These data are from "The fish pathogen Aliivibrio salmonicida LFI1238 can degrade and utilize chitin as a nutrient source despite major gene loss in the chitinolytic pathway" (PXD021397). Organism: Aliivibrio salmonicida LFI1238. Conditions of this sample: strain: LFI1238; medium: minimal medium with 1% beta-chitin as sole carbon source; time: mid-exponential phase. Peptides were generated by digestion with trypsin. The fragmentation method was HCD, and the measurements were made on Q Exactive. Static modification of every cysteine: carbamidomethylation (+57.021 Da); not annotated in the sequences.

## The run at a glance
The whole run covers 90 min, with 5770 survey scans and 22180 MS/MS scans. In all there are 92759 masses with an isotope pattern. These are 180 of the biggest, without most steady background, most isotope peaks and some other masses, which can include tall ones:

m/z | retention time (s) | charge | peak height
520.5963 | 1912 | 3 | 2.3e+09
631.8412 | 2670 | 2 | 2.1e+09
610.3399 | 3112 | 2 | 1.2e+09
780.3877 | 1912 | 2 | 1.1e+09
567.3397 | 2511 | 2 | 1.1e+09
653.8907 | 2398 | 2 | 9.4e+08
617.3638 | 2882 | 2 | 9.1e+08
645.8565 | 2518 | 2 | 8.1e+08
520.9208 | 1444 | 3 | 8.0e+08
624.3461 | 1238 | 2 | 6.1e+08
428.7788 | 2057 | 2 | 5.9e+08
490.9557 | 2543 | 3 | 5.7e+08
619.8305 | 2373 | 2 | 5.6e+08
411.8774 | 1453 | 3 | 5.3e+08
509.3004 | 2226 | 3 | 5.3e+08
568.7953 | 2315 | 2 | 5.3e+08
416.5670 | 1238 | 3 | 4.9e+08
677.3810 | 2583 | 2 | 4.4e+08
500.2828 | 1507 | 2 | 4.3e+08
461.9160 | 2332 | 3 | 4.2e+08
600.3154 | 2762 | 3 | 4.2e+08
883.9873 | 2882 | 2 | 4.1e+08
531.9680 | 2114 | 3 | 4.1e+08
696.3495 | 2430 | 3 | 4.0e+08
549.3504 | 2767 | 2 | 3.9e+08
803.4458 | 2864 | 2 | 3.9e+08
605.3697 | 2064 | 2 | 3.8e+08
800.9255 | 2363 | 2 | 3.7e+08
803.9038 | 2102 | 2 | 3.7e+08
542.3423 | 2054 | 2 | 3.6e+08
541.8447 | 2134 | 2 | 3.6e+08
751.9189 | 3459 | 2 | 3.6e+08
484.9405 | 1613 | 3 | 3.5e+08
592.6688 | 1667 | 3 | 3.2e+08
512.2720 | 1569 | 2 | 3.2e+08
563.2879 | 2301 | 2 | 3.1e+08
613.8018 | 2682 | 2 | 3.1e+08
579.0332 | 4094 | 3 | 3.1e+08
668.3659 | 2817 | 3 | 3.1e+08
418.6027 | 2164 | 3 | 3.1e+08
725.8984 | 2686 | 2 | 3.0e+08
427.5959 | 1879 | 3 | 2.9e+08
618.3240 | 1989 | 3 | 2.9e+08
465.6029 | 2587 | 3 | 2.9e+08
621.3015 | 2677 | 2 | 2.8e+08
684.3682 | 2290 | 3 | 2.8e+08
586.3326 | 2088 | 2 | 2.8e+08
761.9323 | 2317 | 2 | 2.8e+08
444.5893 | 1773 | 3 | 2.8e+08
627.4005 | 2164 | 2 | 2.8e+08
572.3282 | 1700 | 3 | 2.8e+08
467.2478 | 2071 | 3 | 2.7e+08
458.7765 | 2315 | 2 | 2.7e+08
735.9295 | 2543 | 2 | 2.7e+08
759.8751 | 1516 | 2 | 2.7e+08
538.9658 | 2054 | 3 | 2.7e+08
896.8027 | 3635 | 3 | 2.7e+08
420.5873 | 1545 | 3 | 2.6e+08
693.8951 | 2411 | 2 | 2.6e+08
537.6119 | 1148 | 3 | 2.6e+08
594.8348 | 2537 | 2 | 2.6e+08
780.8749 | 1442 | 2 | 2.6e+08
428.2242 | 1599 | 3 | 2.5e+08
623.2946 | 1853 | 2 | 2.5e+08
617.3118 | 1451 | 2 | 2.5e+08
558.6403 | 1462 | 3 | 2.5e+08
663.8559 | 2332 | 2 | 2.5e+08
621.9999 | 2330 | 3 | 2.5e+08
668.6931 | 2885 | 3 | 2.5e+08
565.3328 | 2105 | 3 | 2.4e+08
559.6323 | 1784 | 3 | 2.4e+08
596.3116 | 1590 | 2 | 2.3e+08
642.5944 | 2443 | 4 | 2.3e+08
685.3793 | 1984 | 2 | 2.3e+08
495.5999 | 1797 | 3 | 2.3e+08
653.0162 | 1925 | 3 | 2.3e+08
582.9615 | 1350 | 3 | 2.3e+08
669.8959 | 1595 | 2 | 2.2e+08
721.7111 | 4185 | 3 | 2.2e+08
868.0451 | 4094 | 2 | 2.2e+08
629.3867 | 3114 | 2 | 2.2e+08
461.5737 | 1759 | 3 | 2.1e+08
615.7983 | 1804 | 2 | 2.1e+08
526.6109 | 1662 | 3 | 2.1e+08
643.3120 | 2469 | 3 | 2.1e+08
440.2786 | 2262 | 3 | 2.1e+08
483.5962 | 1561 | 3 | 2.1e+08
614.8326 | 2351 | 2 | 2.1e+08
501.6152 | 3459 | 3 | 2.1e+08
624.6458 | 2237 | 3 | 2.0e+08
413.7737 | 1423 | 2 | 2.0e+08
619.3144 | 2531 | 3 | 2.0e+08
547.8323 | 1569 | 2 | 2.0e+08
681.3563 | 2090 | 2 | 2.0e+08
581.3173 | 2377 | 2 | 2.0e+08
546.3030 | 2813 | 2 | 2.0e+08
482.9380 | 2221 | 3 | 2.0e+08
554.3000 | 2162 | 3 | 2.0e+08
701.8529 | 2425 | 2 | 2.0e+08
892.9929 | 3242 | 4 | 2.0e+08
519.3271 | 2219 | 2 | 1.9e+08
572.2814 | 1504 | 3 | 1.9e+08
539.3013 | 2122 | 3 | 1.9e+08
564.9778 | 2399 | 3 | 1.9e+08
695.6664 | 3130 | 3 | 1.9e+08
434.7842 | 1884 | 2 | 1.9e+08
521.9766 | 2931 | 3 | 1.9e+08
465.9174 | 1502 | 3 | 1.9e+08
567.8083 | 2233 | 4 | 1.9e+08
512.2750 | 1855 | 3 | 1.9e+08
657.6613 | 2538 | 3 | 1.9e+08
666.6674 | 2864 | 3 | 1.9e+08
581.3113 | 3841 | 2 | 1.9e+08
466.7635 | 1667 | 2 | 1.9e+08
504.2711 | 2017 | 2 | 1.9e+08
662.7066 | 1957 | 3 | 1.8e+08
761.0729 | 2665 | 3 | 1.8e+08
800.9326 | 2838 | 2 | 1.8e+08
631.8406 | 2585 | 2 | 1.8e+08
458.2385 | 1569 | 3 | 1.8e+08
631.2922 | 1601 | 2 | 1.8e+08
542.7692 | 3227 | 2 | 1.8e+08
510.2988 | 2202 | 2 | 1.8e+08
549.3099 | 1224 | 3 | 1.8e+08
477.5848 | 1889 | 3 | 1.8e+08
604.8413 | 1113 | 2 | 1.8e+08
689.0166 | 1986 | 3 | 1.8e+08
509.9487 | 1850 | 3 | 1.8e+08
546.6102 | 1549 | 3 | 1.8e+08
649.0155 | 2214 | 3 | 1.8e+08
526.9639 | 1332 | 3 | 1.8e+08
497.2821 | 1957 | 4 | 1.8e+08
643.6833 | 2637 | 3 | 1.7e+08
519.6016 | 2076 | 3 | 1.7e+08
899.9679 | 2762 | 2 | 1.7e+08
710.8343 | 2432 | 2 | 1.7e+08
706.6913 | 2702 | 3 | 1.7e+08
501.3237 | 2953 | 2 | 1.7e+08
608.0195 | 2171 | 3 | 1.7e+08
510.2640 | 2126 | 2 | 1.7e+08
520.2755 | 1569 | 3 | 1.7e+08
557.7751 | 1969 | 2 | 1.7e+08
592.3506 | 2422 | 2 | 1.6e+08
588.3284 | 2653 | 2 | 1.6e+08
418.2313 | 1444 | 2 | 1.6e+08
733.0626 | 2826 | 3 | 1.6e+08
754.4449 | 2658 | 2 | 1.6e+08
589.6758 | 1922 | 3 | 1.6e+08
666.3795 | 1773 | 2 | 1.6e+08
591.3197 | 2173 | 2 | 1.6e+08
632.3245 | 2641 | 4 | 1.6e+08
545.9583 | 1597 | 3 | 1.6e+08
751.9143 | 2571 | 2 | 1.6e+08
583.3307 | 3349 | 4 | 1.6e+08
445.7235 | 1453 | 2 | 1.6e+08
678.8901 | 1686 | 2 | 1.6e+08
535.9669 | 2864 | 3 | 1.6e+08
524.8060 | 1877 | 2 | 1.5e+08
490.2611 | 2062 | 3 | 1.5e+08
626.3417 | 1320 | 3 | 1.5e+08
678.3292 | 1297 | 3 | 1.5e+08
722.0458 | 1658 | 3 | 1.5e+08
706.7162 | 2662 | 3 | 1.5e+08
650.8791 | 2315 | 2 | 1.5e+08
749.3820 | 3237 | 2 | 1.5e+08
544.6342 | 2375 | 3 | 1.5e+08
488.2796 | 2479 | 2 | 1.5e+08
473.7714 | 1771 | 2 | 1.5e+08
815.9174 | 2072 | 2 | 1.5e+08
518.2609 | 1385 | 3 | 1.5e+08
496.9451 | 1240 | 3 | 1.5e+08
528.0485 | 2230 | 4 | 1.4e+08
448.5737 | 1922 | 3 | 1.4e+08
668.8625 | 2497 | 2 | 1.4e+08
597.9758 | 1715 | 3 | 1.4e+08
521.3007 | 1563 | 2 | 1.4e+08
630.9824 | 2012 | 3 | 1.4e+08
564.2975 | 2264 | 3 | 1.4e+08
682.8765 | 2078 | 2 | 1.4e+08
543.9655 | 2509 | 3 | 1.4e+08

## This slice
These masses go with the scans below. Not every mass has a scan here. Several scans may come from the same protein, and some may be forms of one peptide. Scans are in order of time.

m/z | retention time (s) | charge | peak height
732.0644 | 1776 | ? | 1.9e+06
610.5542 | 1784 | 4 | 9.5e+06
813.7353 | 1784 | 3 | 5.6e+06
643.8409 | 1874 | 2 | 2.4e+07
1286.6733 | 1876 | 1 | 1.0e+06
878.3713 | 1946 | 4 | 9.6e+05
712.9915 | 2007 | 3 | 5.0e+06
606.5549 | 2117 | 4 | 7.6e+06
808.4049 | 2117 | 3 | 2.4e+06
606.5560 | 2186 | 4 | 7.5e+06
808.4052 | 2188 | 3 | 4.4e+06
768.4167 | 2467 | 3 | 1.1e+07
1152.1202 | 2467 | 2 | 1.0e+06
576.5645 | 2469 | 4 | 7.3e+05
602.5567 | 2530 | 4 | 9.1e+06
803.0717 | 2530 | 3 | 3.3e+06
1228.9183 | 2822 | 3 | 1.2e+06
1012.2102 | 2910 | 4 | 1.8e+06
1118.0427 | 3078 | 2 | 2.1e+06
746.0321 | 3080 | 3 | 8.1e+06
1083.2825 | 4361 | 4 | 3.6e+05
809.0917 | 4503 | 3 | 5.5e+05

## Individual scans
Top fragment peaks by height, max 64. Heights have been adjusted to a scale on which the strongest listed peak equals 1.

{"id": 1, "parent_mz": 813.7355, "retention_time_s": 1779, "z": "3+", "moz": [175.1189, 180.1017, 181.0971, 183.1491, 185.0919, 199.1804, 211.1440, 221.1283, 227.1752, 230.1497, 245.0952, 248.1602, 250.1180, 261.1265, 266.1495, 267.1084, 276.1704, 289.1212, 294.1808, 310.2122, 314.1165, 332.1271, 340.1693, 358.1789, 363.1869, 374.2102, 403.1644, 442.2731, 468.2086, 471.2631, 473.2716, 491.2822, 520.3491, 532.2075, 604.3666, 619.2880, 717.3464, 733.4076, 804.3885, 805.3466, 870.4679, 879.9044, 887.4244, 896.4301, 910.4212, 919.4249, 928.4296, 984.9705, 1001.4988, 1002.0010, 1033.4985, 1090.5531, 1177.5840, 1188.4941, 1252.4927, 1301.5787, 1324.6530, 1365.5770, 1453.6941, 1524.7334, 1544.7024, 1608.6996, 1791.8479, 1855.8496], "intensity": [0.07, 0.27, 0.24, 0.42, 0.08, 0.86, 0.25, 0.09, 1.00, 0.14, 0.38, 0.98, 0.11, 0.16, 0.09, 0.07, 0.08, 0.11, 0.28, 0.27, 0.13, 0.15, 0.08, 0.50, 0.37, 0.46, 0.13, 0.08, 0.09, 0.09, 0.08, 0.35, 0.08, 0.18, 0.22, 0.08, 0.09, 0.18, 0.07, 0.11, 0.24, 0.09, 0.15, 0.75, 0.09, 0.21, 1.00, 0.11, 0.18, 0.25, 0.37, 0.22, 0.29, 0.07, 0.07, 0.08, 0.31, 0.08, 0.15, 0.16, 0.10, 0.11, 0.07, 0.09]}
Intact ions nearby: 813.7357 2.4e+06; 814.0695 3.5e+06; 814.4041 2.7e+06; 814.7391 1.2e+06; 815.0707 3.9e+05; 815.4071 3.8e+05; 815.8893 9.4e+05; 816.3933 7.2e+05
Shortlist:
* LLM(ox)PLPSM(ox)AEFSGYHEIKDTK (confidence 99%)
Source protein: Outer membrane protein transport protein (VSAL_I2269, B6EJ27)
Fragment annotation: [(183.1491, "PL-CO internal"), (185.0919, "PS internal"), (199.1804, "a2"), (211.1440, "PL internal"), (227.1752, "b2"), (230.1497, "y2-H2O"), (245.0952, "M(ox)P internal"), (248.1602, "y2"), (261.1265, "LM(ox) internal"), (267.1084, "HE internal"), (310.2122, "b3-CH4SO"), (314.1165, "PSM(ox)-H2O internal"), (332.1271, "PSM(ox) internal"), (358.1789, "LM(ox)P internal"), (363.1869, "y3"), (374.2102, "b3"), (403.1644, "PSM(ox)A internal"), (471.2631, "b4"), (473.2716, "y4-H2O"), (491.2822, "y4"), (520.3491, "b5-CH4SO"), (532.2075, "PSM(ox)AE internal"), (604.3666, "y5"), (733.4076, "y6"), (870.4679, "y7"), (879.9044, "y15^2"), (896.4301, "y16-CH4SO^2"), (919.4249, "y16-H2O^2"), (928.4296, "y16^2"), (984.9705, "y17^2"), (1001.4988, "y18-CH4SO^2"), (1002.0010, "y18-CH4SO^2 iso1"), (1033.4985, "y18^2"), (1090.5531, "y9"), (1177.5840, "y10"), (1324.6530, "y11"), (1453.6941, "y12"), (1524.7334, "y13"), (1791.8479, "y16-CH4SO"), (1855.8496, "y16")]

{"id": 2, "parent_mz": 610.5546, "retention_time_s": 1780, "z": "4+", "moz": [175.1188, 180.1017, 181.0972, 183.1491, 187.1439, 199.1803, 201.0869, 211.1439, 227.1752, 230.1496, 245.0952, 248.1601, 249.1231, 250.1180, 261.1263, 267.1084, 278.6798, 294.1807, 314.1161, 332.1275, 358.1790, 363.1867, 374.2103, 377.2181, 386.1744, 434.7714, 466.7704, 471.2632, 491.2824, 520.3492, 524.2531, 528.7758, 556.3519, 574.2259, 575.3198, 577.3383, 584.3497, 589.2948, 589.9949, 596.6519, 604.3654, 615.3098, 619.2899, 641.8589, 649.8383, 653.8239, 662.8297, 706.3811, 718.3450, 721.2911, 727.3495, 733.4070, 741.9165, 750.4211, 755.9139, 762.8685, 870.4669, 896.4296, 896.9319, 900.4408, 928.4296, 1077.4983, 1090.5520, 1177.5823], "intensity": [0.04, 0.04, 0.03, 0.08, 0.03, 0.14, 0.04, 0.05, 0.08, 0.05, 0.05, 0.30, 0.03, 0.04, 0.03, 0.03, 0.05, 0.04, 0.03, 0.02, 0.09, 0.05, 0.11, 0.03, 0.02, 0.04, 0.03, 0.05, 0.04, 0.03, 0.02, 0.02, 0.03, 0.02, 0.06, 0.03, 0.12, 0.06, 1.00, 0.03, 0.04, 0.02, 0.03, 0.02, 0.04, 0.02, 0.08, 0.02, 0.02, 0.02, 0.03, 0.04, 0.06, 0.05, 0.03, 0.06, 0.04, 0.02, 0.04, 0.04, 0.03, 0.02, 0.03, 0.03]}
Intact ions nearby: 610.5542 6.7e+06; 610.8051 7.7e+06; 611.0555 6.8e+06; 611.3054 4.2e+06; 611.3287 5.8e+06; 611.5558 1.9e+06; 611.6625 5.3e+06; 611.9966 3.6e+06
The same neutral mass as scan 1, at another charge and at about the same time. Recurring here: scan 1's y3, y4, y5, y6, y7, y9, y10 and y16^2.
Shortlist:
* LLM(ox)PLPSM(ox)AEFSGYHEIKDTK (confidence 99%)
Source protein: Outer membrane protein transport protein (VSAL_I2269, B6EJ27)
Fragment annotation: [(199.1803, "a2"), (227.1752, "b2"), (230.1496, "y2-H2O"), (248.1601, "y2"), (314.1161, "PSM(ox)-H2O internal"), (332.1275, "PSM(ox) internal"), (358.1790, "LM(ox)P internal"), (363.1867, "y3"), (374.2103, "b3"), (471.2632, "b4"), (491.2824, "y4"), (520.3492, "b5-CH4SO"), (556.3519, "a5"), (584.3497, "b5"), (589.2948, "y10^2"), (604.3654, "y5"), (619.2899, "y16^3"), (653.8239, "y11-H2O^2"), (662.8297, "y11^2"), (718.3450, "y12-H2O^2"), (727.3495, "y12^2"), (733.4070, "y6"), (750.4211, "b7-H2O"), (762.8685, "y13^2"), (870.4669, "y7"), (896.4296, "y16-CH4SO^2"), (896.9319, "y16-CH4SO^2 iso1"), (928.4296, "y16^2"), (1090.5520, "y9"), (1177.5823, "y10")]

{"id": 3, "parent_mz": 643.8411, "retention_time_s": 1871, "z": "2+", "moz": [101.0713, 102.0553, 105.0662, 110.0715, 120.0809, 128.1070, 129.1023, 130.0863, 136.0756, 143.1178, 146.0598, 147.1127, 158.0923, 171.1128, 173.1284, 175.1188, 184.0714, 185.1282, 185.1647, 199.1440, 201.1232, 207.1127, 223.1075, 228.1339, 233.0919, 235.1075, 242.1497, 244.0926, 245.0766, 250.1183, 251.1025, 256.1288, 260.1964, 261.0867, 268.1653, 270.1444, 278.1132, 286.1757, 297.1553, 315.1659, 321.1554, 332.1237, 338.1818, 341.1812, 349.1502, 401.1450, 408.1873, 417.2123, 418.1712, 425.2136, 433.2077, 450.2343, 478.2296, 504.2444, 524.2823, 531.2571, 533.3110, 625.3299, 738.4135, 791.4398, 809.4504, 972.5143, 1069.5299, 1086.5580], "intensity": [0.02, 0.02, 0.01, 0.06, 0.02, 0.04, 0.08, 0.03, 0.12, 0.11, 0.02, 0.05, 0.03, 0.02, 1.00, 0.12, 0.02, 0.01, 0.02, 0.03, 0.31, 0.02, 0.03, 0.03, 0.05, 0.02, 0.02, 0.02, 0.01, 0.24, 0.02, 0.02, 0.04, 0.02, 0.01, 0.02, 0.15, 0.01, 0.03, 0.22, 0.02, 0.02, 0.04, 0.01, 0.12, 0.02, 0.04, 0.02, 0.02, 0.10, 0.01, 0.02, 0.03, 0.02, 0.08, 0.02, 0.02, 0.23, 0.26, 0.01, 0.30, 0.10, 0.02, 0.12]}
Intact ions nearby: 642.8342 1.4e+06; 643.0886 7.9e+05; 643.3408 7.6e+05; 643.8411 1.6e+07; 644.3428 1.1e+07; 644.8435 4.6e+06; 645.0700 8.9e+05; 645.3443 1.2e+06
Shortlist:
* SINYALTVSYR (confidence 99%)
Source protein: Outer membrane protein transport protein (VSAL_I2269, B6EJ27)
Fragment annotation: [(136.0756, "immonium Y"), (158.0923, "y1-NH3"), (173.1284, "a2"), (175.1188, "y1"), (185.1282, "AL internal"), (201.1232, "b2"), (207.1127, "YA-CO internal"), (223.1075, "SY-CO internal"), (228.1339, "IN internal"), (233.0919, "SY-H2O internal"), (235.1075, "YA internal"), (250.1183, "NY-CO internal"), (251.1025, "SY internal"), (268.1653, "ALT-H2O internal"), (278.1132, "NY internal"), (286.1757, "ALT internal"), (297.1553, "b3-H2O"), (315.1659, "b3"), (321.1554, "y2-NH3"), (338.1818, "y2"), (349.1502, "NYA internal"), (408.1873, "y3-NH3"), (425.2136, "y3"), (450.2343, "a4"), (478.2296, "b4"), (524.2823, "y4"), (531.2571, "b5-H2O"), (625.3299, "y5"), (738.4135, "y6"), (791.4398, "y7-H2O"), (809.4504, "y7"), (972.5143, "y8"), (1069.5299, "y9-NH3"), (1086.5580, "y9")]

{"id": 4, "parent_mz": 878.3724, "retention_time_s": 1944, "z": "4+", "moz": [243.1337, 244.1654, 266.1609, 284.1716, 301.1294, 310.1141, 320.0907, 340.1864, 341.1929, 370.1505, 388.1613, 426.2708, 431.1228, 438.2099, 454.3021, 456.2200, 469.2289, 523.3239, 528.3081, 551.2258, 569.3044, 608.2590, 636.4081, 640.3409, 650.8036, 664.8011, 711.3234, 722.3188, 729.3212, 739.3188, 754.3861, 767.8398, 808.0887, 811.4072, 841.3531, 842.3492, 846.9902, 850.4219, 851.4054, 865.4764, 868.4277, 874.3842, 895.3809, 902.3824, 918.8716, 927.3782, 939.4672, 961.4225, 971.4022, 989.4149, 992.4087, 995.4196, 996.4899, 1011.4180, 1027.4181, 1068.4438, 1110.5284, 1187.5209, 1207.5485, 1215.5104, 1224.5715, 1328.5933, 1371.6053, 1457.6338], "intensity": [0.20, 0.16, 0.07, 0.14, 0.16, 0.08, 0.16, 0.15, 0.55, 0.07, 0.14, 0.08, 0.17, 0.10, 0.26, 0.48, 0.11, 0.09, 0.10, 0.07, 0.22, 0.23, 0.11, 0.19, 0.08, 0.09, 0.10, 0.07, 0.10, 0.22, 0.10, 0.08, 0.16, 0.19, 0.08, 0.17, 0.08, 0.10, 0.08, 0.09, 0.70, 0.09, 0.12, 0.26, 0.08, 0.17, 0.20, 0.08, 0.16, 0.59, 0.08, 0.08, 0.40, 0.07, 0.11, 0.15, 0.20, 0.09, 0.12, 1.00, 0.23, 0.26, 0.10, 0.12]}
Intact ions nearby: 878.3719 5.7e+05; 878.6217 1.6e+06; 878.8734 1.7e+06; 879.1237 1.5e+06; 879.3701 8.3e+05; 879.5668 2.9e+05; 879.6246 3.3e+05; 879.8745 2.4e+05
Shortlist:
* FGFSYHYSPEIEAEGDM(ox)YM(ox)NNGAGGNAIDGHK (confidence 99%)
Source protein: Outer membrane protein transport protein (VSAL_I2269, B6EJ27)
Fragment annotation: [(243.1337, "EI internal"), (266.1609, "y2-H2O"), (284.1716, "y2"), (301.1294, "YH internal"), (310.1141, "DGH internal"), (320.0907, "GDM(ox) internal"), (340.1864, "PEI internal"), (341.1929, "y3"), (370.1505, "SYH-H2O internal"), (388.1613, "SYH internal"), (438.2099, "y4-H2O"), (456.2200, "y4"), (469.2289, "PEIE internal"), (551.2258, "SYHY internal"), (569.3044, "y5"), (608.2590, "b10^2"), (640.3409, "y6"), (664.8011, "b11^2"), (711.3234, "a6"), (729.3212, "b12^2"), (739.3188, "b6"), (754.3861, "y7"), (767.8398, "y15^2"), (811.4072, "y8"), (841.3531, "y16^2"), (850.4219, "y9-H2O"), (851.4054, "y9-NH3"), (868.4277, "y9"), (874.3842, "a7"), (895.3809, "y18-CH4SO^2"), (902.3824, "b7"), (918.8716, "y18-NH3^2"), (927.3782, "y18^2"), (939.4672, "y10"), (961.4225, "a8"), (971.4022, "b8-H2O"), (989.4149, "b8"), (995.4196, "y20-CH4SO^2"), (996.4899, "y11"), (1027.4181, "y20^2"), (1110.5284, "y12"), (1187.5209, "a10"), (1207.5485, "y13-NH3"), (1215.5104, "b10"), (1224.5715, "y13"), (1328.5933, "b11"), (1371.6053, "y14"), (1457.6338, "b12")]

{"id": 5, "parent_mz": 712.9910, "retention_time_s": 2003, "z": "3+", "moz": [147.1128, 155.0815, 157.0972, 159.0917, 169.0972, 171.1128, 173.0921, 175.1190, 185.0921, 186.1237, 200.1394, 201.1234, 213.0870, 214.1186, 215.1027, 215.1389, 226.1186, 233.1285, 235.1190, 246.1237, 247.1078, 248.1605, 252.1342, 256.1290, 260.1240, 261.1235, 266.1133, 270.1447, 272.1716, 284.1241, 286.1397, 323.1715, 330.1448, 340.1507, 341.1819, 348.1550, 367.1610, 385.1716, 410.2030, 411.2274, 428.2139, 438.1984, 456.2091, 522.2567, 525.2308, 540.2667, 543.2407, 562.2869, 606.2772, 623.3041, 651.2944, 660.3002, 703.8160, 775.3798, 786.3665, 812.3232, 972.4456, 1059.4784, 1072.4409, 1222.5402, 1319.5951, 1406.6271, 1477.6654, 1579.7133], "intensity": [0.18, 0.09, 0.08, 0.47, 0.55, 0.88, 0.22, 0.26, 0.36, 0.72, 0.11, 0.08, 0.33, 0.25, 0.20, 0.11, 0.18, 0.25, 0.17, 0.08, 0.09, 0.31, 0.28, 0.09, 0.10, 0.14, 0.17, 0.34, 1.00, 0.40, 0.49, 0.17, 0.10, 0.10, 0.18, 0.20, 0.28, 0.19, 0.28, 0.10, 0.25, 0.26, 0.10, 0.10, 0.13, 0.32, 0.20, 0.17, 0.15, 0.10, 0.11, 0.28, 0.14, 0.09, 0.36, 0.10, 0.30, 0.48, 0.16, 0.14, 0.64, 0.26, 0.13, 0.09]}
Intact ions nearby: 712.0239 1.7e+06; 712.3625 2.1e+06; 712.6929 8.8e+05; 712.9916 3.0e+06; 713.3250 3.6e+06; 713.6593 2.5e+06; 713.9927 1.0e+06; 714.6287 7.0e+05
Shortlist: unknown

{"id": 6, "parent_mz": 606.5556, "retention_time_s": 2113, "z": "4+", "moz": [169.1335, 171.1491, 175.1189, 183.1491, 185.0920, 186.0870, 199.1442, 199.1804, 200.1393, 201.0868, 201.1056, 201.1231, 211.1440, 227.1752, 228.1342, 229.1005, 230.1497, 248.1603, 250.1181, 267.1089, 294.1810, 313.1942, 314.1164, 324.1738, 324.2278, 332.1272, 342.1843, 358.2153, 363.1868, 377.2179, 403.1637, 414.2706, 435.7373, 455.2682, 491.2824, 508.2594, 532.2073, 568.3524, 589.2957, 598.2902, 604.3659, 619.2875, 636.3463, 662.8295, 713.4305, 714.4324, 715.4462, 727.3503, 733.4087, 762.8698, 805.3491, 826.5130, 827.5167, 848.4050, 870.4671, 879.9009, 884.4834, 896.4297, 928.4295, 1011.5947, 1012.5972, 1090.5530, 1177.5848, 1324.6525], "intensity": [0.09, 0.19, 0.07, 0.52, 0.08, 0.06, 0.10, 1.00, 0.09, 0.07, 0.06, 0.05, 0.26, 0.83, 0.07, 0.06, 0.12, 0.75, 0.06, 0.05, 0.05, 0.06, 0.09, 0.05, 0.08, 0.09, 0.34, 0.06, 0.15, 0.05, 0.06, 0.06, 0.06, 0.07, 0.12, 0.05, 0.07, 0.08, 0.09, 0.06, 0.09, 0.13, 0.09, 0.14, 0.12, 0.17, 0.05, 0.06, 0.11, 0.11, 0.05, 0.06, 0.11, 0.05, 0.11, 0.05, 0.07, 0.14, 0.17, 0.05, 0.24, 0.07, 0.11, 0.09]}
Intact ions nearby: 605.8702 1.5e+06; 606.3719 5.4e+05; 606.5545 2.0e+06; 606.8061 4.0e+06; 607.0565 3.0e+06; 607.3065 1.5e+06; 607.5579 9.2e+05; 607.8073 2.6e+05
Compared with scan 1, this peptide measures about 15.99 Da lighter. Shared peaks include that scan's y5, y6, y7, y9, y10, y11, y15^2 and y16^2. Moved by the same mass: scan 1's b3 to 358.2153, b4 to 455.2682.
Shortlist:
* LLMPLPSM(ox)AEFSGYHEIKDTK (confidence 99%)
Source protein: Outer membrane protein transport protein (VSAL_I2269, B6EJ27)
Fragment annotation: [(183.1491, "PL-CO internal"), (185.0920, "PS internal"), (199.1804, "a2"), (201.0868, "AE internal"), (201.1056, "MP-CO internal"), (211.1440, "PL internal"), (227.1752, "b2"), (229.1005, "MP internal"), (230.1497, "y2-H2O"), (248.1603, "y2"), (267.1089, "HE internal"), (314.1164, "PSM(ox)-H2O internal"), (332.1272, "PSM(ox) internal"), (342.1843, "LMP internal"), (358.2153, "b3"), (363.1868, "y3"), (403.1637, "PSM(ox)A internal"), (435.7373, "y7^2"), (455.2682, "b4"), (491.2824, "y4"), (508.2594, "y8-H2O^2"), (532.2073, "PSM(ox)AE internal"), (568.3524, "b5"), (589.2957, "y10^2"), (604.3659, "y5"), (619.2875, "y16^3"), (662.8295, "y11^2"), (727.3503, "y12^2"), (733.4087, "y6"), (762.8698, "y13^2"), (870.4671, "y7"), (879.9009, "y15^2"), (896.4297, "y16-CH4SO^2"), (928.4295, "y16^2"), (1090.5530, "y9"), (1177.5848, "y10"), (1324.6525, "y11")]

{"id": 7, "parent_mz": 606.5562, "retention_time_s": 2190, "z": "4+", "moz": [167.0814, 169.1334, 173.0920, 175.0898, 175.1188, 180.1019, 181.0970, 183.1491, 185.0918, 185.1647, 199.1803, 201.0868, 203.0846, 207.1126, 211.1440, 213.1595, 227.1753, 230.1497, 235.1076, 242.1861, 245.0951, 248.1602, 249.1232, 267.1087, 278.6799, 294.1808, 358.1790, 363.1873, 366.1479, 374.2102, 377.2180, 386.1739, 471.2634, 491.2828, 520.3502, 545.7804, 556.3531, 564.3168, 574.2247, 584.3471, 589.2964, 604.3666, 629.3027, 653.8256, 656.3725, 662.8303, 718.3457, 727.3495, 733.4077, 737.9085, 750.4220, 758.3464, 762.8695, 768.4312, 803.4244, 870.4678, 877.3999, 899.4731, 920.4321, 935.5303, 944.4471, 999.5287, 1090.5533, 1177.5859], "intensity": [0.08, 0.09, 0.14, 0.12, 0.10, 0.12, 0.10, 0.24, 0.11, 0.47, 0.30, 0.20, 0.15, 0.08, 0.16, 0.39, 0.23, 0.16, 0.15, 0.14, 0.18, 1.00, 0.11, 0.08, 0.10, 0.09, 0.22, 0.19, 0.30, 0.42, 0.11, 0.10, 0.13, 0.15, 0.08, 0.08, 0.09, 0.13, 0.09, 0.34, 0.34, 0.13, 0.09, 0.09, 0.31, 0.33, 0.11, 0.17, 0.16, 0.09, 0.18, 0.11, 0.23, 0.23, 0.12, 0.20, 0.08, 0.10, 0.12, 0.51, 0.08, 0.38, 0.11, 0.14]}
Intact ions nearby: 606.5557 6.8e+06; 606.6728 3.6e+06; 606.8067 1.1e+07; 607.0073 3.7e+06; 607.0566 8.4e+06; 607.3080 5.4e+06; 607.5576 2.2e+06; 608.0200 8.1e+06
Same precursor as scan 6. A modification may sit on another residue here, which would move the fragments between the two sites. Recurring here: that scan's y6, y7, y9, y10, y10^2, y11^2, y12^2 and y13^2.
Shortlist:
* LLM(ox)PLPSMAEFSGYHEIKDTK (confidence 99%)
Source protein: Outer membrane protein transport protein (VSAL_I2269, B6EJ27)
Fragment annotation: [(167.0814, "PS-H2O internal"), (173.0920, "y3-H2O^2"), (175.0898, "MA-CO internal"), (183.1491, "PL-CO internal"), (185.0918, "PS internal"), (199.1803, "a2"), (201.0868, "AE internal"), (203.0846, "MA internal"), (207.1126, "FS-CO internal"), (211.1440, "PL internal"), (227.1753, "b2"), (230.1497, "y2-H2O"), (235.1076, "FS internal"), (242.1861, "IK internal"), (245.0951, "M(ox)P internal"), (248.1602, "y2"), (267.1087, "HE internal"), (358.1790, "LM(ox)P internal"), (363.1873, "y3"), (374.2102, "b3"), (471.2634, "b4"), (491.2828, "y4"), (520.3502, "b5-CH4SO"), (545.7804, "y9^2"), (556.3531, "a5"), (584.3471, "b5"), (589.2964, "y10^2"), (604.3666, "y5"), (653.8256, "y11-H2O^2"), (662.8303, "y11^2"), (718.3457, "y12-H2O^2"), (727.3495, "y12^2"), (733.4077, "y6"), (750.4220, "b7-H2O"), (762.8695, "y13^2"), (768.4312, "b7"), (870.4678, "y7"), (899.4731, "b8"), (920.4321, "y16^2"), (1090.5533, "y9"), (1177.5859, "y10")]

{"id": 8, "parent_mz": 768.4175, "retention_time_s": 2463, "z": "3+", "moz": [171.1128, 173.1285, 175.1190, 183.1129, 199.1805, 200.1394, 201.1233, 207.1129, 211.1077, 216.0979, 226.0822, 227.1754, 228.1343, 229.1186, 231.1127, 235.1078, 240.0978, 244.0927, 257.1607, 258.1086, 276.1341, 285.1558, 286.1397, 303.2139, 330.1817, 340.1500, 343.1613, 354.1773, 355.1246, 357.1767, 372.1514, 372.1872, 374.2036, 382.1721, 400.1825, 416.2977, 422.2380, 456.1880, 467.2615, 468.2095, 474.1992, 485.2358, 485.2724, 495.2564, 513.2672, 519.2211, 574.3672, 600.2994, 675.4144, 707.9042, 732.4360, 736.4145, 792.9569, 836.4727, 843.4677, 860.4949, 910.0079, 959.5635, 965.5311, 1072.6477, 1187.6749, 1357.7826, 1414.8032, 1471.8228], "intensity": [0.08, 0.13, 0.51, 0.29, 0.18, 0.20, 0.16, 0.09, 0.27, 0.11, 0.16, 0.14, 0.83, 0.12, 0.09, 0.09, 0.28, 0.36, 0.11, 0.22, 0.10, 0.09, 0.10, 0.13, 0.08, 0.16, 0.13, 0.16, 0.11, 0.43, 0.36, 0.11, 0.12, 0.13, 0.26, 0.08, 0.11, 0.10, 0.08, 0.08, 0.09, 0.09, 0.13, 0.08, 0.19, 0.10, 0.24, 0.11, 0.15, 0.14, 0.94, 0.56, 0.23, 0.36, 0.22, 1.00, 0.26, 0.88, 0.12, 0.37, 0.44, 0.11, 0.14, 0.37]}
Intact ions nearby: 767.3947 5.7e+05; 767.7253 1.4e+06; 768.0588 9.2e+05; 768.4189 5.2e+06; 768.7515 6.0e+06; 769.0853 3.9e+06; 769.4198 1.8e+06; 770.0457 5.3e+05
Shortlist:
* INEQFSLGGGLDIVQGTGTLKR (confidence 99%)
Source protein: Outer membrane protein transport protein (VSAL_I2269, B6EJ27)
Fragment annotation: [(171.1128, "LG internal"), (173.1285, "SL-CO internal"), (175.1190, "y1"), (183.1129, "SL-H2O internal"), (200.1394, "a2"), (201.1233, "SL internal"), (207.1129, "FS-CO internal"), (211.1077, "b2-NH3"), (216.0979, "GTG internal"), (226.0822, "NE-H2O internal"), (228.1343, "b2"), (229.1186, "LD internal"), (235.1078, "FS internal"), (240.0978, "EQ-H2O internal"), (244.0927, "NE internal"), (258.1086, "EQ internal"), (276.1341, "QF internal"), (285.1558, "VQG internal"), (286.1397, "GLD internal"), (303.2139, "y2"), (340.1500, "b3-NH3"), (343.1613, "GGLD internal"), (357.1767, "b3"), (372.1514, "NEQ internal"), (416.2977, "y3"), (422.2380, "y8-NH3^2"), (468.2095, "b4-NH3"), (485.2358, "b4"), (519.2211, "NEQF internal"), (574.3672, "y5"), (675.4144, "y6"), (707.9042, "y14^2"), (732.4360, "y7"), (736.4145, "y15^2"), (792.9569, "y16^2"), (836.4727, "y17^2"), (843.4677, "y8-NH3"), (860.4949, "y8"), (910.0079, "y18^2"), (959.5635, "y9"), (965.5311, "y19-NH3^2"), (1072.6477, "y10"), (1187.6749, "y11"), (1357.7826, "y13"), (1414.8032, "y14"), (1471.8228, "y15")]

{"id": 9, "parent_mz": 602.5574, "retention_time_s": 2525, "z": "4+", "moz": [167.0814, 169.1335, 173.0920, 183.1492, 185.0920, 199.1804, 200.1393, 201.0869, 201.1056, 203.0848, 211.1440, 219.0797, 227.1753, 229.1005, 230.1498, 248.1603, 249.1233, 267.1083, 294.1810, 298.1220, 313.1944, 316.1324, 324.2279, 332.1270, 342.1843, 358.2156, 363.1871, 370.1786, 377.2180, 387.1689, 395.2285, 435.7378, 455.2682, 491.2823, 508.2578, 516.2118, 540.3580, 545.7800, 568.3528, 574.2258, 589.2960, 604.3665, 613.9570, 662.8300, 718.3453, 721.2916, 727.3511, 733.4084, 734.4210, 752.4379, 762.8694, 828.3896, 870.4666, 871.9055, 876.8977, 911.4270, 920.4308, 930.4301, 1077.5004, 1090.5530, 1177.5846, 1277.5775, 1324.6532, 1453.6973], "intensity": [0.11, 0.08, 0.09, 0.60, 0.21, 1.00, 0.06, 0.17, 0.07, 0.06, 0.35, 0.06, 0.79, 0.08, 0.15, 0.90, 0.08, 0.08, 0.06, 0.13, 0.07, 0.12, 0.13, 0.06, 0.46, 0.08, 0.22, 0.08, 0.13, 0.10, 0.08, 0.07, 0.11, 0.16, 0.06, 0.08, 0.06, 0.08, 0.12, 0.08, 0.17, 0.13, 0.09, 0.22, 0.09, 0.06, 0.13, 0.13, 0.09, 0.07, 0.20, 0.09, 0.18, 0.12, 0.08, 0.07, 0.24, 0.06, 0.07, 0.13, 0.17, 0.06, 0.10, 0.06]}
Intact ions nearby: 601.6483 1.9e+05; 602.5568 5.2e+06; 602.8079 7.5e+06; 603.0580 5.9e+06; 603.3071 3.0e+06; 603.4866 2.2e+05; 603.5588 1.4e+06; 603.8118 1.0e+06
Compared with scan 6, this peptide measures about 15.99 Da lighter. Recurring here: scan 6's y7^2, y9, y10, y10^2, y11, y11^2, y12^2 and y13^2. Shifted by that mass, divided by the ion's charge: that scan's y15^2 to 871.9055, y16^2 to 920.4308, y16^3 to 613.9570.
Shortlist:
* LLMPLPSMAEFSGYHEIKDTK (confidence 99%)
Source protein: Outer membrane protein transport protein (VSAL_I2269, B6EJ27)
Fragment annotation: [(167.0814, "PS-H2O internal"), (173.0920, "y3-H2O^2"), (183.1492, "PL-CO internal"), (185.0920, "PS internal"), (199.1804, "a2"), (201.0869, "AE internal"), (201.1056, "MP-CO internal"), (203.0848, "MA internal"), (211.1440, "PL internal"), (219.0797, "SM internal"), (227.1753, "b2"), (229.1005, "MP internal"), (230.1498, "y2-H2O"), (248.1603, "y2"), (267.1083, "HE internal"), (298.1220, "PSM-H2O internal"), (316.1324, "PSM internal"), (332.1270, "MAE internal"), (342.1843, "LMP internal"), (358.2156, "b3"), (363.1871, "y3"), (387.1689, "PSMA internal"), (395.2285, "PLPS internal"), (435.7378, "y7^2"), (455.2682, "b4"), (491.2823, "y4"), (516.2118, "PSMAE internal"), (540.3580, "a5"), (545.7800, "y9^2"), (568.3528, "b5"), (589.2960, "y10^2"), (604.3665, "y5"), (613.9570, "y16^3"), (662.8300, "y11^2"), (718.3453, "y12-H2O^2"), (727.3511, "y12^2"), (733.4084, "y6"), (734.4210, "b7-H2O"), (752.4379, "b7"), (762.8694, "y13^2"), (828.3896, "y14^2"), (870.4666, "y7"), (871.9055, "y15^2"), (911.4270, "y16-H2O^2"), (920.4308, "y16^2"), (1090.5530, "y9"), (1177.5846, "y10"), (1324.6532, "y11"), (1453.6973, "y12")]

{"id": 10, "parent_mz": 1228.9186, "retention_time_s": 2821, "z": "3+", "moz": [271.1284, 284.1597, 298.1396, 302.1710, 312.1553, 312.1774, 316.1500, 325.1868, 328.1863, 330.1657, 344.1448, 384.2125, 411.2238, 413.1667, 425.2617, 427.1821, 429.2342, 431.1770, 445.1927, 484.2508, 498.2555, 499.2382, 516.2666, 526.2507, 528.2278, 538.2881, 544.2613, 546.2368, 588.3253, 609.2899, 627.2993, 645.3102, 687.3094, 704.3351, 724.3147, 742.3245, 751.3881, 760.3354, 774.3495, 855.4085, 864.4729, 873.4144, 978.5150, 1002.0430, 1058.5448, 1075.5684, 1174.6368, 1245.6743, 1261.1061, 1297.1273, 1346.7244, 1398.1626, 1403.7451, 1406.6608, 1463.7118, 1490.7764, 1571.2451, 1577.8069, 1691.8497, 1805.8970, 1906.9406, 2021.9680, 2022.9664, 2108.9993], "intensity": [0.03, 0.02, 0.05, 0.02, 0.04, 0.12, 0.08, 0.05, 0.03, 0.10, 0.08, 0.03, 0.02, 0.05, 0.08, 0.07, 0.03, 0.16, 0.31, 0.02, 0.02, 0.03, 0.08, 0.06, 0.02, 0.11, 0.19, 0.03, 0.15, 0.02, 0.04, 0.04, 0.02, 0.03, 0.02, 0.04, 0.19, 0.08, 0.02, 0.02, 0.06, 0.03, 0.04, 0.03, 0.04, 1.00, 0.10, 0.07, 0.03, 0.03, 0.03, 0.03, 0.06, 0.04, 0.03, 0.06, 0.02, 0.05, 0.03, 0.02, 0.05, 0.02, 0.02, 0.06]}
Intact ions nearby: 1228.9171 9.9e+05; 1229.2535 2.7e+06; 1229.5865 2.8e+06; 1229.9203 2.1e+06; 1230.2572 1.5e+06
Shortlist:
* TDIDVTDIGYAGQNISDTNNSSGTAVPNIYYIHR (confidence 99%)
Source protein: Outer membrane protein transport protein (VSAL_I2269, B6EJ27)
Fragment annotation: [(298.1396, "DVT-H2O internal"), (302.1710, "a3"), (312.1553, "b3-H2O"), (312.1774, "y2"), (316.1500, "DVT internal"), (325.1868, "PNI internal"), (328.1863, "IDV internal"), (330.1657, "b3"), (344.1448, "DID internal"), (425.2617, "y3"), (427.1821, "b4-H2O"), (429.2342, "IDVT internal"), (431.1770, "DVTD internal"), (445.1927, "b4"), (516.2666, "a5"), (526.2507, "b5-H2O"), (538.2881, "y8^2"), (544.2613, "b5"), (588.3253, "y4"), (627.2993, "b6-H2O"), (645.3102, "b6"), (742.3245, "b7-H2O"), (751.3881, "y5"), (760.3354, "b7"), (855.4085, "b8-H2O"), (864.4729, "y6"), (873.4144, "b8"), (978.5150, "y7"), (1058.5448, "y8-NH3"), (1075.5684, "y8"), (1174.6368, "y9"), (1245.6743, "y10"), (1261.1061, "y23^2"), (1346.7244, "y11"), (1398.1626, "y26-NH3^2"), (1403.7451, "y12"), (1406.6608, "y26^2"), (1490.7764, "y13"), (1571.2451, "y29^2"), (1577.8069, "y14"), (1691.8497, "y15"), (1805.8970, "y16"), (1906.9406, "y17"), (2021.9680, "y18"), (2022.9664, "y18 iso1"), (2108.9993, "y19")]

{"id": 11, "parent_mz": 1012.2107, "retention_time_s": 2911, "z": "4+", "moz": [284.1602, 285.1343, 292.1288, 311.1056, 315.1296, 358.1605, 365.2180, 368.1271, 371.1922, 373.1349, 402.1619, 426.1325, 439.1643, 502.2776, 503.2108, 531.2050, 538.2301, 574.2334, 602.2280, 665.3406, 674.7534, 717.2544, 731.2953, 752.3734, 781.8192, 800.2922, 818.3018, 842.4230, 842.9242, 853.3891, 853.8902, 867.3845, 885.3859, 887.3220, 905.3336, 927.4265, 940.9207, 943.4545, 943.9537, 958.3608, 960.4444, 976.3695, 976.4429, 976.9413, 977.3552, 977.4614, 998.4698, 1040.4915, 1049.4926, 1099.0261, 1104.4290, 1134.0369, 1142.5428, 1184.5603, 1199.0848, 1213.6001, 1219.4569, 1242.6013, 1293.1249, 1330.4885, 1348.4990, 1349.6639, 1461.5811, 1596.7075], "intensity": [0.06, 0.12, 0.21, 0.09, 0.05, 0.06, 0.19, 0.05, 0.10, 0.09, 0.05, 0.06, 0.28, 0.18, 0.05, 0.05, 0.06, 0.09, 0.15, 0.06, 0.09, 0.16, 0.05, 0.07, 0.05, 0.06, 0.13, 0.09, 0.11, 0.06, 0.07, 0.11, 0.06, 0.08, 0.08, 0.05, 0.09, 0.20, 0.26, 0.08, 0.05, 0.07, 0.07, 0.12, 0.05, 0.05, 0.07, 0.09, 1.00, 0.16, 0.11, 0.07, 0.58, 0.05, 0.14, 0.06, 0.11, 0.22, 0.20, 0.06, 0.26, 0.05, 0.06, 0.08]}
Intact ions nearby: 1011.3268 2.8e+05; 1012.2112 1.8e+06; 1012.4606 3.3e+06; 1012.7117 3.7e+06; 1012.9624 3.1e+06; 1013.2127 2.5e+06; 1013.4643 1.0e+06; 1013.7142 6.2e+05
Shortlist:
* AGYM(ox)YDTSAQDELTSISVPDSDRQWLSGGFSYHFAK (confidence 99%)
Source protein: Outer membrane protein transport protein (VSAL_I2269, B6EJ27)
Fragment annotation: [(284.1602, "SVP internal"), (285.1343, "HF internal"), (292.1288, "b3"), (311.1056, "YM(ox) internal"), (315.1296, "AQD internal"), (358.1605, "DEL internal"), (365.2180, "y3"), (368.1271, "GYM(ox) internal"), (373.1349, "QDE internal"), (402.1619, "SAQD internal"), (426.1325, "M(ox)YD internal"), (439.1643, "b4"), (502.2776, "y4"), (538.2301, "b5-CH4SO"), (574.2334, "a5"), (602.2280, "b5"), (665.3406, "y5"), (717.2544, "b6"), (752.3734, "y6"), (800.2922, "b7-H2O"), (818.3018, "b7"), (842.4230, "y14^2"), (842.9242, "y14^2 iso1"), (887.3220, "b8-H2O"), (905.3336, "b8"), (943.4545, "y16^2"), (943.9537, "y16^2 iso1"), (958.3608, "b9-H2O"), (976.3695, "b9"), (1040.4915, "y18-H2O^2"), (1049.4926, "y18^2"), (1099.0261, "y19^2"), (1104.4290, "b10"), (1134.0369, "y20-NH3^2"), (1142.5428, "y20^2"), (1199.0848, "y21^2"), (1213.6001, "y11"), (1219.4569, "b11"), (1242.6013, "y22^2"), (1293.1249, "y23^2"), (1330.4885, "b12-H2O"), (1348.4990, "b12"), (1349.6639, "y24^2"), (1461.5811, "b13")]

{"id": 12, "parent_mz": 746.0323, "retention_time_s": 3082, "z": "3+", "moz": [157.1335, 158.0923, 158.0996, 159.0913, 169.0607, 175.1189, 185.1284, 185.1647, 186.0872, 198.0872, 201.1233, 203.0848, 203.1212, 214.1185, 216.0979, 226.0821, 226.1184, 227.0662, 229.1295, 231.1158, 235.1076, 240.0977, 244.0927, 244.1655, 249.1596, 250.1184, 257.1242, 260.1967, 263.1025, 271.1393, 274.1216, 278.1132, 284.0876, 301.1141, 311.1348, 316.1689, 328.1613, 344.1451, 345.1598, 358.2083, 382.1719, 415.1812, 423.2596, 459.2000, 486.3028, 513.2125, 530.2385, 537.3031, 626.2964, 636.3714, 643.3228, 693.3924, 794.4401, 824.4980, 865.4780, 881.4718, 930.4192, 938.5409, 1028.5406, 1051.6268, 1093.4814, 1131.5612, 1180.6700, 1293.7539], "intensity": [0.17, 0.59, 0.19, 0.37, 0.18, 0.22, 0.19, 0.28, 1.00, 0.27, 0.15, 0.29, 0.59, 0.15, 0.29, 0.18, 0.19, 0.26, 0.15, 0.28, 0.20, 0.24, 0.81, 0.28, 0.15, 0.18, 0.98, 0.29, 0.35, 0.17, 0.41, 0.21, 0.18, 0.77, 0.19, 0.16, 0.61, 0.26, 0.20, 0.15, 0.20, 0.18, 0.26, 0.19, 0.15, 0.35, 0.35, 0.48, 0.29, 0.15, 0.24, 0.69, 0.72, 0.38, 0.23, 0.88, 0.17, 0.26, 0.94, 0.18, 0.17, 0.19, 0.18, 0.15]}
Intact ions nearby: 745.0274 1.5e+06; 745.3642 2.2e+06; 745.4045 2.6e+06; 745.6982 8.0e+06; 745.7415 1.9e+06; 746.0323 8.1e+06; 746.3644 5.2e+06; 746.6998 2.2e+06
Shortlist:
* NAAAMALFDSSQFSTGVNYIK at M+1 (confidence 99%)
Source protein: Outer membrane protein transport protein (VSAL_I2269, B6EJ27)
Fragment annotation: [(157.1335, "AL-CO internal"), (158.0923, "a2"), (169.0607, "b2-NH3"), (185.1284, "AL internal"), (186.0872, "b2"), (198.0872, "SQ-H2O internal"), (203.0848, "AM internal"), (214.1185, "VN internal"), (216.0979, "SQ internal"), (229.1295, "a3"), (235.1076, "FS internal"), (240.0977, "b3-NH3"), (250.1184, "NY-CO internal"), (257.1242, "b3"), (260.1967, "y2"), (263.1025, "FD internal"), (271.1393, "GVN internal"), (274.1216, "AAM internal"), (278.1132, "NY internal"), (311.1348, "b4-NH3"), (316.1689, "MAL internal"), (328.1613, "b4"), (345.1598, "AAAM internal"), (423.2596, "y3"), (459.2000, "b5"), (513.2125, "b6-NH3"), (530.2385, "b6"), (537.3031, "y4"), (626.2964, "b7-NH3"), (636.3714, "y5"), (643.3228, "b7"), (693.3924, "y6"), (794.4401, "y7"), (881.4718, "y8"), (1028.5406, "y9")]

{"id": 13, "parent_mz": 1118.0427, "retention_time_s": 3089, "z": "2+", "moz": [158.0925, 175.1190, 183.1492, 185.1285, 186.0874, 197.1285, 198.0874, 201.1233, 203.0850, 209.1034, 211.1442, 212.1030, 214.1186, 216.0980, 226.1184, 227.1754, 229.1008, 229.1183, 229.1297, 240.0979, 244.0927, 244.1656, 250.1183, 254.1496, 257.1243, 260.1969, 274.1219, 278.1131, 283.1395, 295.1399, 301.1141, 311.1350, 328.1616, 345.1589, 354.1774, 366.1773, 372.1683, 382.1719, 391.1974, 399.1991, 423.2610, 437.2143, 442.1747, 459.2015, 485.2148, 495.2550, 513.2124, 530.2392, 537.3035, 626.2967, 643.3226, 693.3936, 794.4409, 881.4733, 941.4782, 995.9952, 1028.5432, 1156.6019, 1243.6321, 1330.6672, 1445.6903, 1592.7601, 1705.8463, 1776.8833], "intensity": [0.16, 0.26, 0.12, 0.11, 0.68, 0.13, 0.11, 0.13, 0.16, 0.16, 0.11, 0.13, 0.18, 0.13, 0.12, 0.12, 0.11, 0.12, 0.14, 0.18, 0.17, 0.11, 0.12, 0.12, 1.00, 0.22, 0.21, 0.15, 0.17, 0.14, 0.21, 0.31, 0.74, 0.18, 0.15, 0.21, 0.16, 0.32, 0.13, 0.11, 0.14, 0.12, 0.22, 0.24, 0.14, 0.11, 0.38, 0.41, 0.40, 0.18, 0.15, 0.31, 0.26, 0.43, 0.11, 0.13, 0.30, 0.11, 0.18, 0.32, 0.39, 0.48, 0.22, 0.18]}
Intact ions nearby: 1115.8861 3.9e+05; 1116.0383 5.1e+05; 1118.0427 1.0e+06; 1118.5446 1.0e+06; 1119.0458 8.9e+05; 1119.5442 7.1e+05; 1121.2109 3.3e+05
Shortlist:
* NAAAMALFDSSQFSTGVNYIK (confidence 99%)
Source protein: Outer membrane protein transport protein (VSAL_I2269, B6EJ27)
Fragment annotation: [(158.0925, "a2"), (185.1285, "AL internal"), (186.0874, "b2"), (198.0874, "SQ-H2O internal"), (203.0850, "AM internal"), (214.1186, "VN internal"), (216.0980, "SQ internal"), (229.1297, "a3"), (240.0979, "b3-NH3"), (250.1183, "NY-CO internal"), (257.1243, "b3"), (260.1969, "y2"), (274.1219, "AAM internal"), (278.1131, "NY internal"), (311.1350, "b4-NH3"), (328.1616, "b4"), (345.1589, "AAAM internal"), (391.1974, "NYI internal"), (423.2610, "y3"), (442.1747, "b5-NH3"), (459.2015, "b5"), (513.2124, "b6-NH3"), (530.2392, "b6"), (537.3035, "y4"), (626.2967, "b7-NH3"), (643.3226, "b7"), (693.3936, "y6"), (794.4409, "y7"), (881.4733, "y8"), (1028.5432, "y9"), (1156.6019, "y10"), (1243.6321, "y11"), (1330.6672, "y12"), (1445.6903, "y13"), (1592.7601, "y14"), (1705.8463, "y15"), (1776.8833, "y16")]

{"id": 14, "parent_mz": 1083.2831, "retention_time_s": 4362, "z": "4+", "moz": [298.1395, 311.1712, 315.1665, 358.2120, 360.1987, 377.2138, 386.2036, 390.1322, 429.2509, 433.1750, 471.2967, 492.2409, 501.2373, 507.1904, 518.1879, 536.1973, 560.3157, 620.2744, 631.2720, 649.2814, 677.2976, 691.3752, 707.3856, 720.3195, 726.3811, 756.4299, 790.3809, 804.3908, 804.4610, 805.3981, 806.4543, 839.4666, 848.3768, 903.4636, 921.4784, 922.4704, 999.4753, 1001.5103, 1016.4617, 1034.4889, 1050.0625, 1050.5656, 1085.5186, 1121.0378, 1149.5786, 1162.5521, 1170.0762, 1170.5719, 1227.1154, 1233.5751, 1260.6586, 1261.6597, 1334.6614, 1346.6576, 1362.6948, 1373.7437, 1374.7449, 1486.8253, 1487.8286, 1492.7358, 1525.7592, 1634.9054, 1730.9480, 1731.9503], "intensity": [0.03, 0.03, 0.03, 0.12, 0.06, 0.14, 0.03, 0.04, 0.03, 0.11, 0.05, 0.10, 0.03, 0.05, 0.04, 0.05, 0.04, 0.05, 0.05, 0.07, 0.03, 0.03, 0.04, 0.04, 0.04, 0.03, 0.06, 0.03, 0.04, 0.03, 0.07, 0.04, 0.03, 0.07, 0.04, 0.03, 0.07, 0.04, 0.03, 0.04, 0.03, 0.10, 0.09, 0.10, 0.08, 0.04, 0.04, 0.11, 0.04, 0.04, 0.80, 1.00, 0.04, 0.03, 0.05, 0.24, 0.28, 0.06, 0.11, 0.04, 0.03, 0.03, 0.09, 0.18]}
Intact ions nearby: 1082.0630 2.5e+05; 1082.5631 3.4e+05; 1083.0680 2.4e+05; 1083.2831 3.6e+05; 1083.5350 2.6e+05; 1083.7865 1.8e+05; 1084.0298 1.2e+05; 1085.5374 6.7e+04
Shortlist: not identified
Part of the spectrum fits: AVDM(ox)PFLLPIEDVFSIQGR (2+, m/z 1082.06): y3 360.1987, b4 433.1750, y5 560.3157, b6 677.2976, y6 707.3856, b7 790.3809, y7 806.4543, b8 903.4636, y8 921.4784, y11 1260.6586, y12 1373.7437, y13 1486.8253, y15 1730.9480

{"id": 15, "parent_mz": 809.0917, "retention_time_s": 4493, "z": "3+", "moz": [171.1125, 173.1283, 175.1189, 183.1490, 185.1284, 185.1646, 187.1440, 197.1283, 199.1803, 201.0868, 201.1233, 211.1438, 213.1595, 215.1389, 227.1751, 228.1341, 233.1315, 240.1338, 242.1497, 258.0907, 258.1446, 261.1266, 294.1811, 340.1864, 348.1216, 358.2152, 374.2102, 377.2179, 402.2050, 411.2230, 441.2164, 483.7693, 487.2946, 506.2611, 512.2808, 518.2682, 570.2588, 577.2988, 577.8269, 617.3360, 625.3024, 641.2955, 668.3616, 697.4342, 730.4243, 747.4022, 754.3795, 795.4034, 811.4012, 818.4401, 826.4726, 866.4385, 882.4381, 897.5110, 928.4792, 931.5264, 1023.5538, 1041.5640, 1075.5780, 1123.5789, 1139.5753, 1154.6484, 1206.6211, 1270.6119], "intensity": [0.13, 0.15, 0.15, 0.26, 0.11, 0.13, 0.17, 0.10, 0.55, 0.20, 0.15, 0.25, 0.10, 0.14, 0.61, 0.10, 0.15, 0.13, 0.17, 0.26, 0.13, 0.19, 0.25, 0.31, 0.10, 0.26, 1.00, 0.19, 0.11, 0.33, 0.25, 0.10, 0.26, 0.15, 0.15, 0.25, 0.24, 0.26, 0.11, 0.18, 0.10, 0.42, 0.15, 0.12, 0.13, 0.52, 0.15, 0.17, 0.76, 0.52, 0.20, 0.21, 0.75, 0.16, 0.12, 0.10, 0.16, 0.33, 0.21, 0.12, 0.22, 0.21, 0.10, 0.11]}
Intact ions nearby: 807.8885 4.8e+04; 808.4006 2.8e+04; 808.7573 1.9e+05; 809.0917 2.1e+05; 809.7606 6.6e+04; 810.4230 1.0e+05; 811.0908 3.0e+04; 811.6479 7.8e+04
Shortlist: unidentified
Part of the spectrum fits: IIM(ox)LPLEASGLMGSIAGIAEM(ox)FK (3+, m/z 808.76): b2 227.1751, y2 294.1811, b3 374.2102, y3 441.2164, b4 487.2946, y4 570.2588, y5 641.2955, b6 697.4342, y6 754.3795, y7 811.4012, b7 826.4726, y8 882.4381, b8 897.5110, b10 1041.5640, y11 1139.5753, b11 1154.6484, y12 1270.6119

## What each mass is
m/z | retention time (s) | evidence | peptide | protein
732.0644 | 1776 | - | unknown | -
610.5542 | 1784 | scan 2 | LLM(ox)PLPSM(ox)AEFSGYHEIKDTK | Outer membrane protein transport protein (B6EJ27)
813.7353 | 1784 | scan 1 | LLM(ox)PLPSM(ox)AEFSGYHEIKDTK | Outer membrane protein transport protein (B6EJ27)
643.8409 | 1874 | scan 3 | SINYALTVSYR | Outer membrane protein transport protein (B6EJ27)
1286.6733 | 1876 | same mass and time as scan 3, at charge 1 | SINYALTVSYR | Outer membrane protein transport protein (B6EJ27)
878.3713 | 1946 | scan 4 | FGFSYHYSPEIEAEGDM(ox)YM(ox)NNGAGGNAIDGHK | Outer membrane protein transport protein (B6EJ27)
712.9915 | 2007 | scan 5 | unknown | -
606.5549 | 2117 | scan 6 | LLMPLPSM(ox)AEFSGYHEIKDTK | Outer membrane protein transport protein (B6EJ27)
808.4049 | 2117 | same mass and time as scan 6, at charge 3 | LLMPLPSM(ox)AEFSGYHEIKDTK | Outer membrane protein transport protein (B6EJ27)
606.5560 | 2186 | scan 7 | LLM(ox)PLPSMAEFSGYHEIKDTK | Outer membrane protein transport protein (B6EJ27)
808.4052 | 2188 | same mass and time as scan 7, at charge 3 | LLM(ox)PLPSMAEFSGYHEIKDTK | Outer membrane protein transport protein (B6EJ27)
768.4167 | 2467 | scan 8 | INEQFSLGGGLDIVQGTGTLKR | Outer membrane protein transport protein (B6EJ27)
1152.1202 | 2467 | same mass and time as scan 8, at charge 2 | INEQFSLGGGLDIVQGTGTLKR | Outer membrane protein transport protein (B6EJ27)
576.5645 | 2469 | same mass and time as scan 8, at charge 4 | INEQFSLGGGLDIVQGTGTLKR | Outer membrane protein transport protein (B6EJ27)
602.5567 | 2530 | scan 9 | LLMPLPSMAEFSGYHEIKDTK | Outer membrane protein transport protein (B6EJ27)
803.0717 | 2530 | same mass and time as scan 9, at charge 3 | LLMPLPSMAEFSGYHEIKDTK | Outer membrane protein transport protein (B6EJ27)
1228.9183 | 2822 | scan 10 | TDIDVTDIGYAGQNISDTNNSSGTAVPNIYYIHR | Outer membrane protein transport protein (B6EJ27)
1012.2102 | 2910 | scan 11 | AGYM(ox)YDTSAQDELTSISVPDSDRQWLSGGFSYHFAK | Outer membrane protein transport protein (B6EJ27)
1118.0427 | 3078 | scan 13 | NAAAMALFDSSQFSTGVNYIK | Outer membrane protein transport protein (B6EJ27)
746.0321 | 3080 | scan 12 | NAAAMALFDSSQFSTGVNYIK at M+1 | Outer membrane protein transport protein (B6EJ27)
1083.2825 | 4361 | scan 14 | unknown | -
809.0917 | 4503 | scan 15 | unknown | -

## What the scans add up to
- Scans 1, 2, 3, 4, 6, 7, 8, 9, 10, 11, 12 and 13: 7 peptides of Outer membrane protein transport protein (VSAL_I2269, B6EJ27). These scans cover residues 58-112, 157-189, 228-280 and 333-368 of its 415 residues.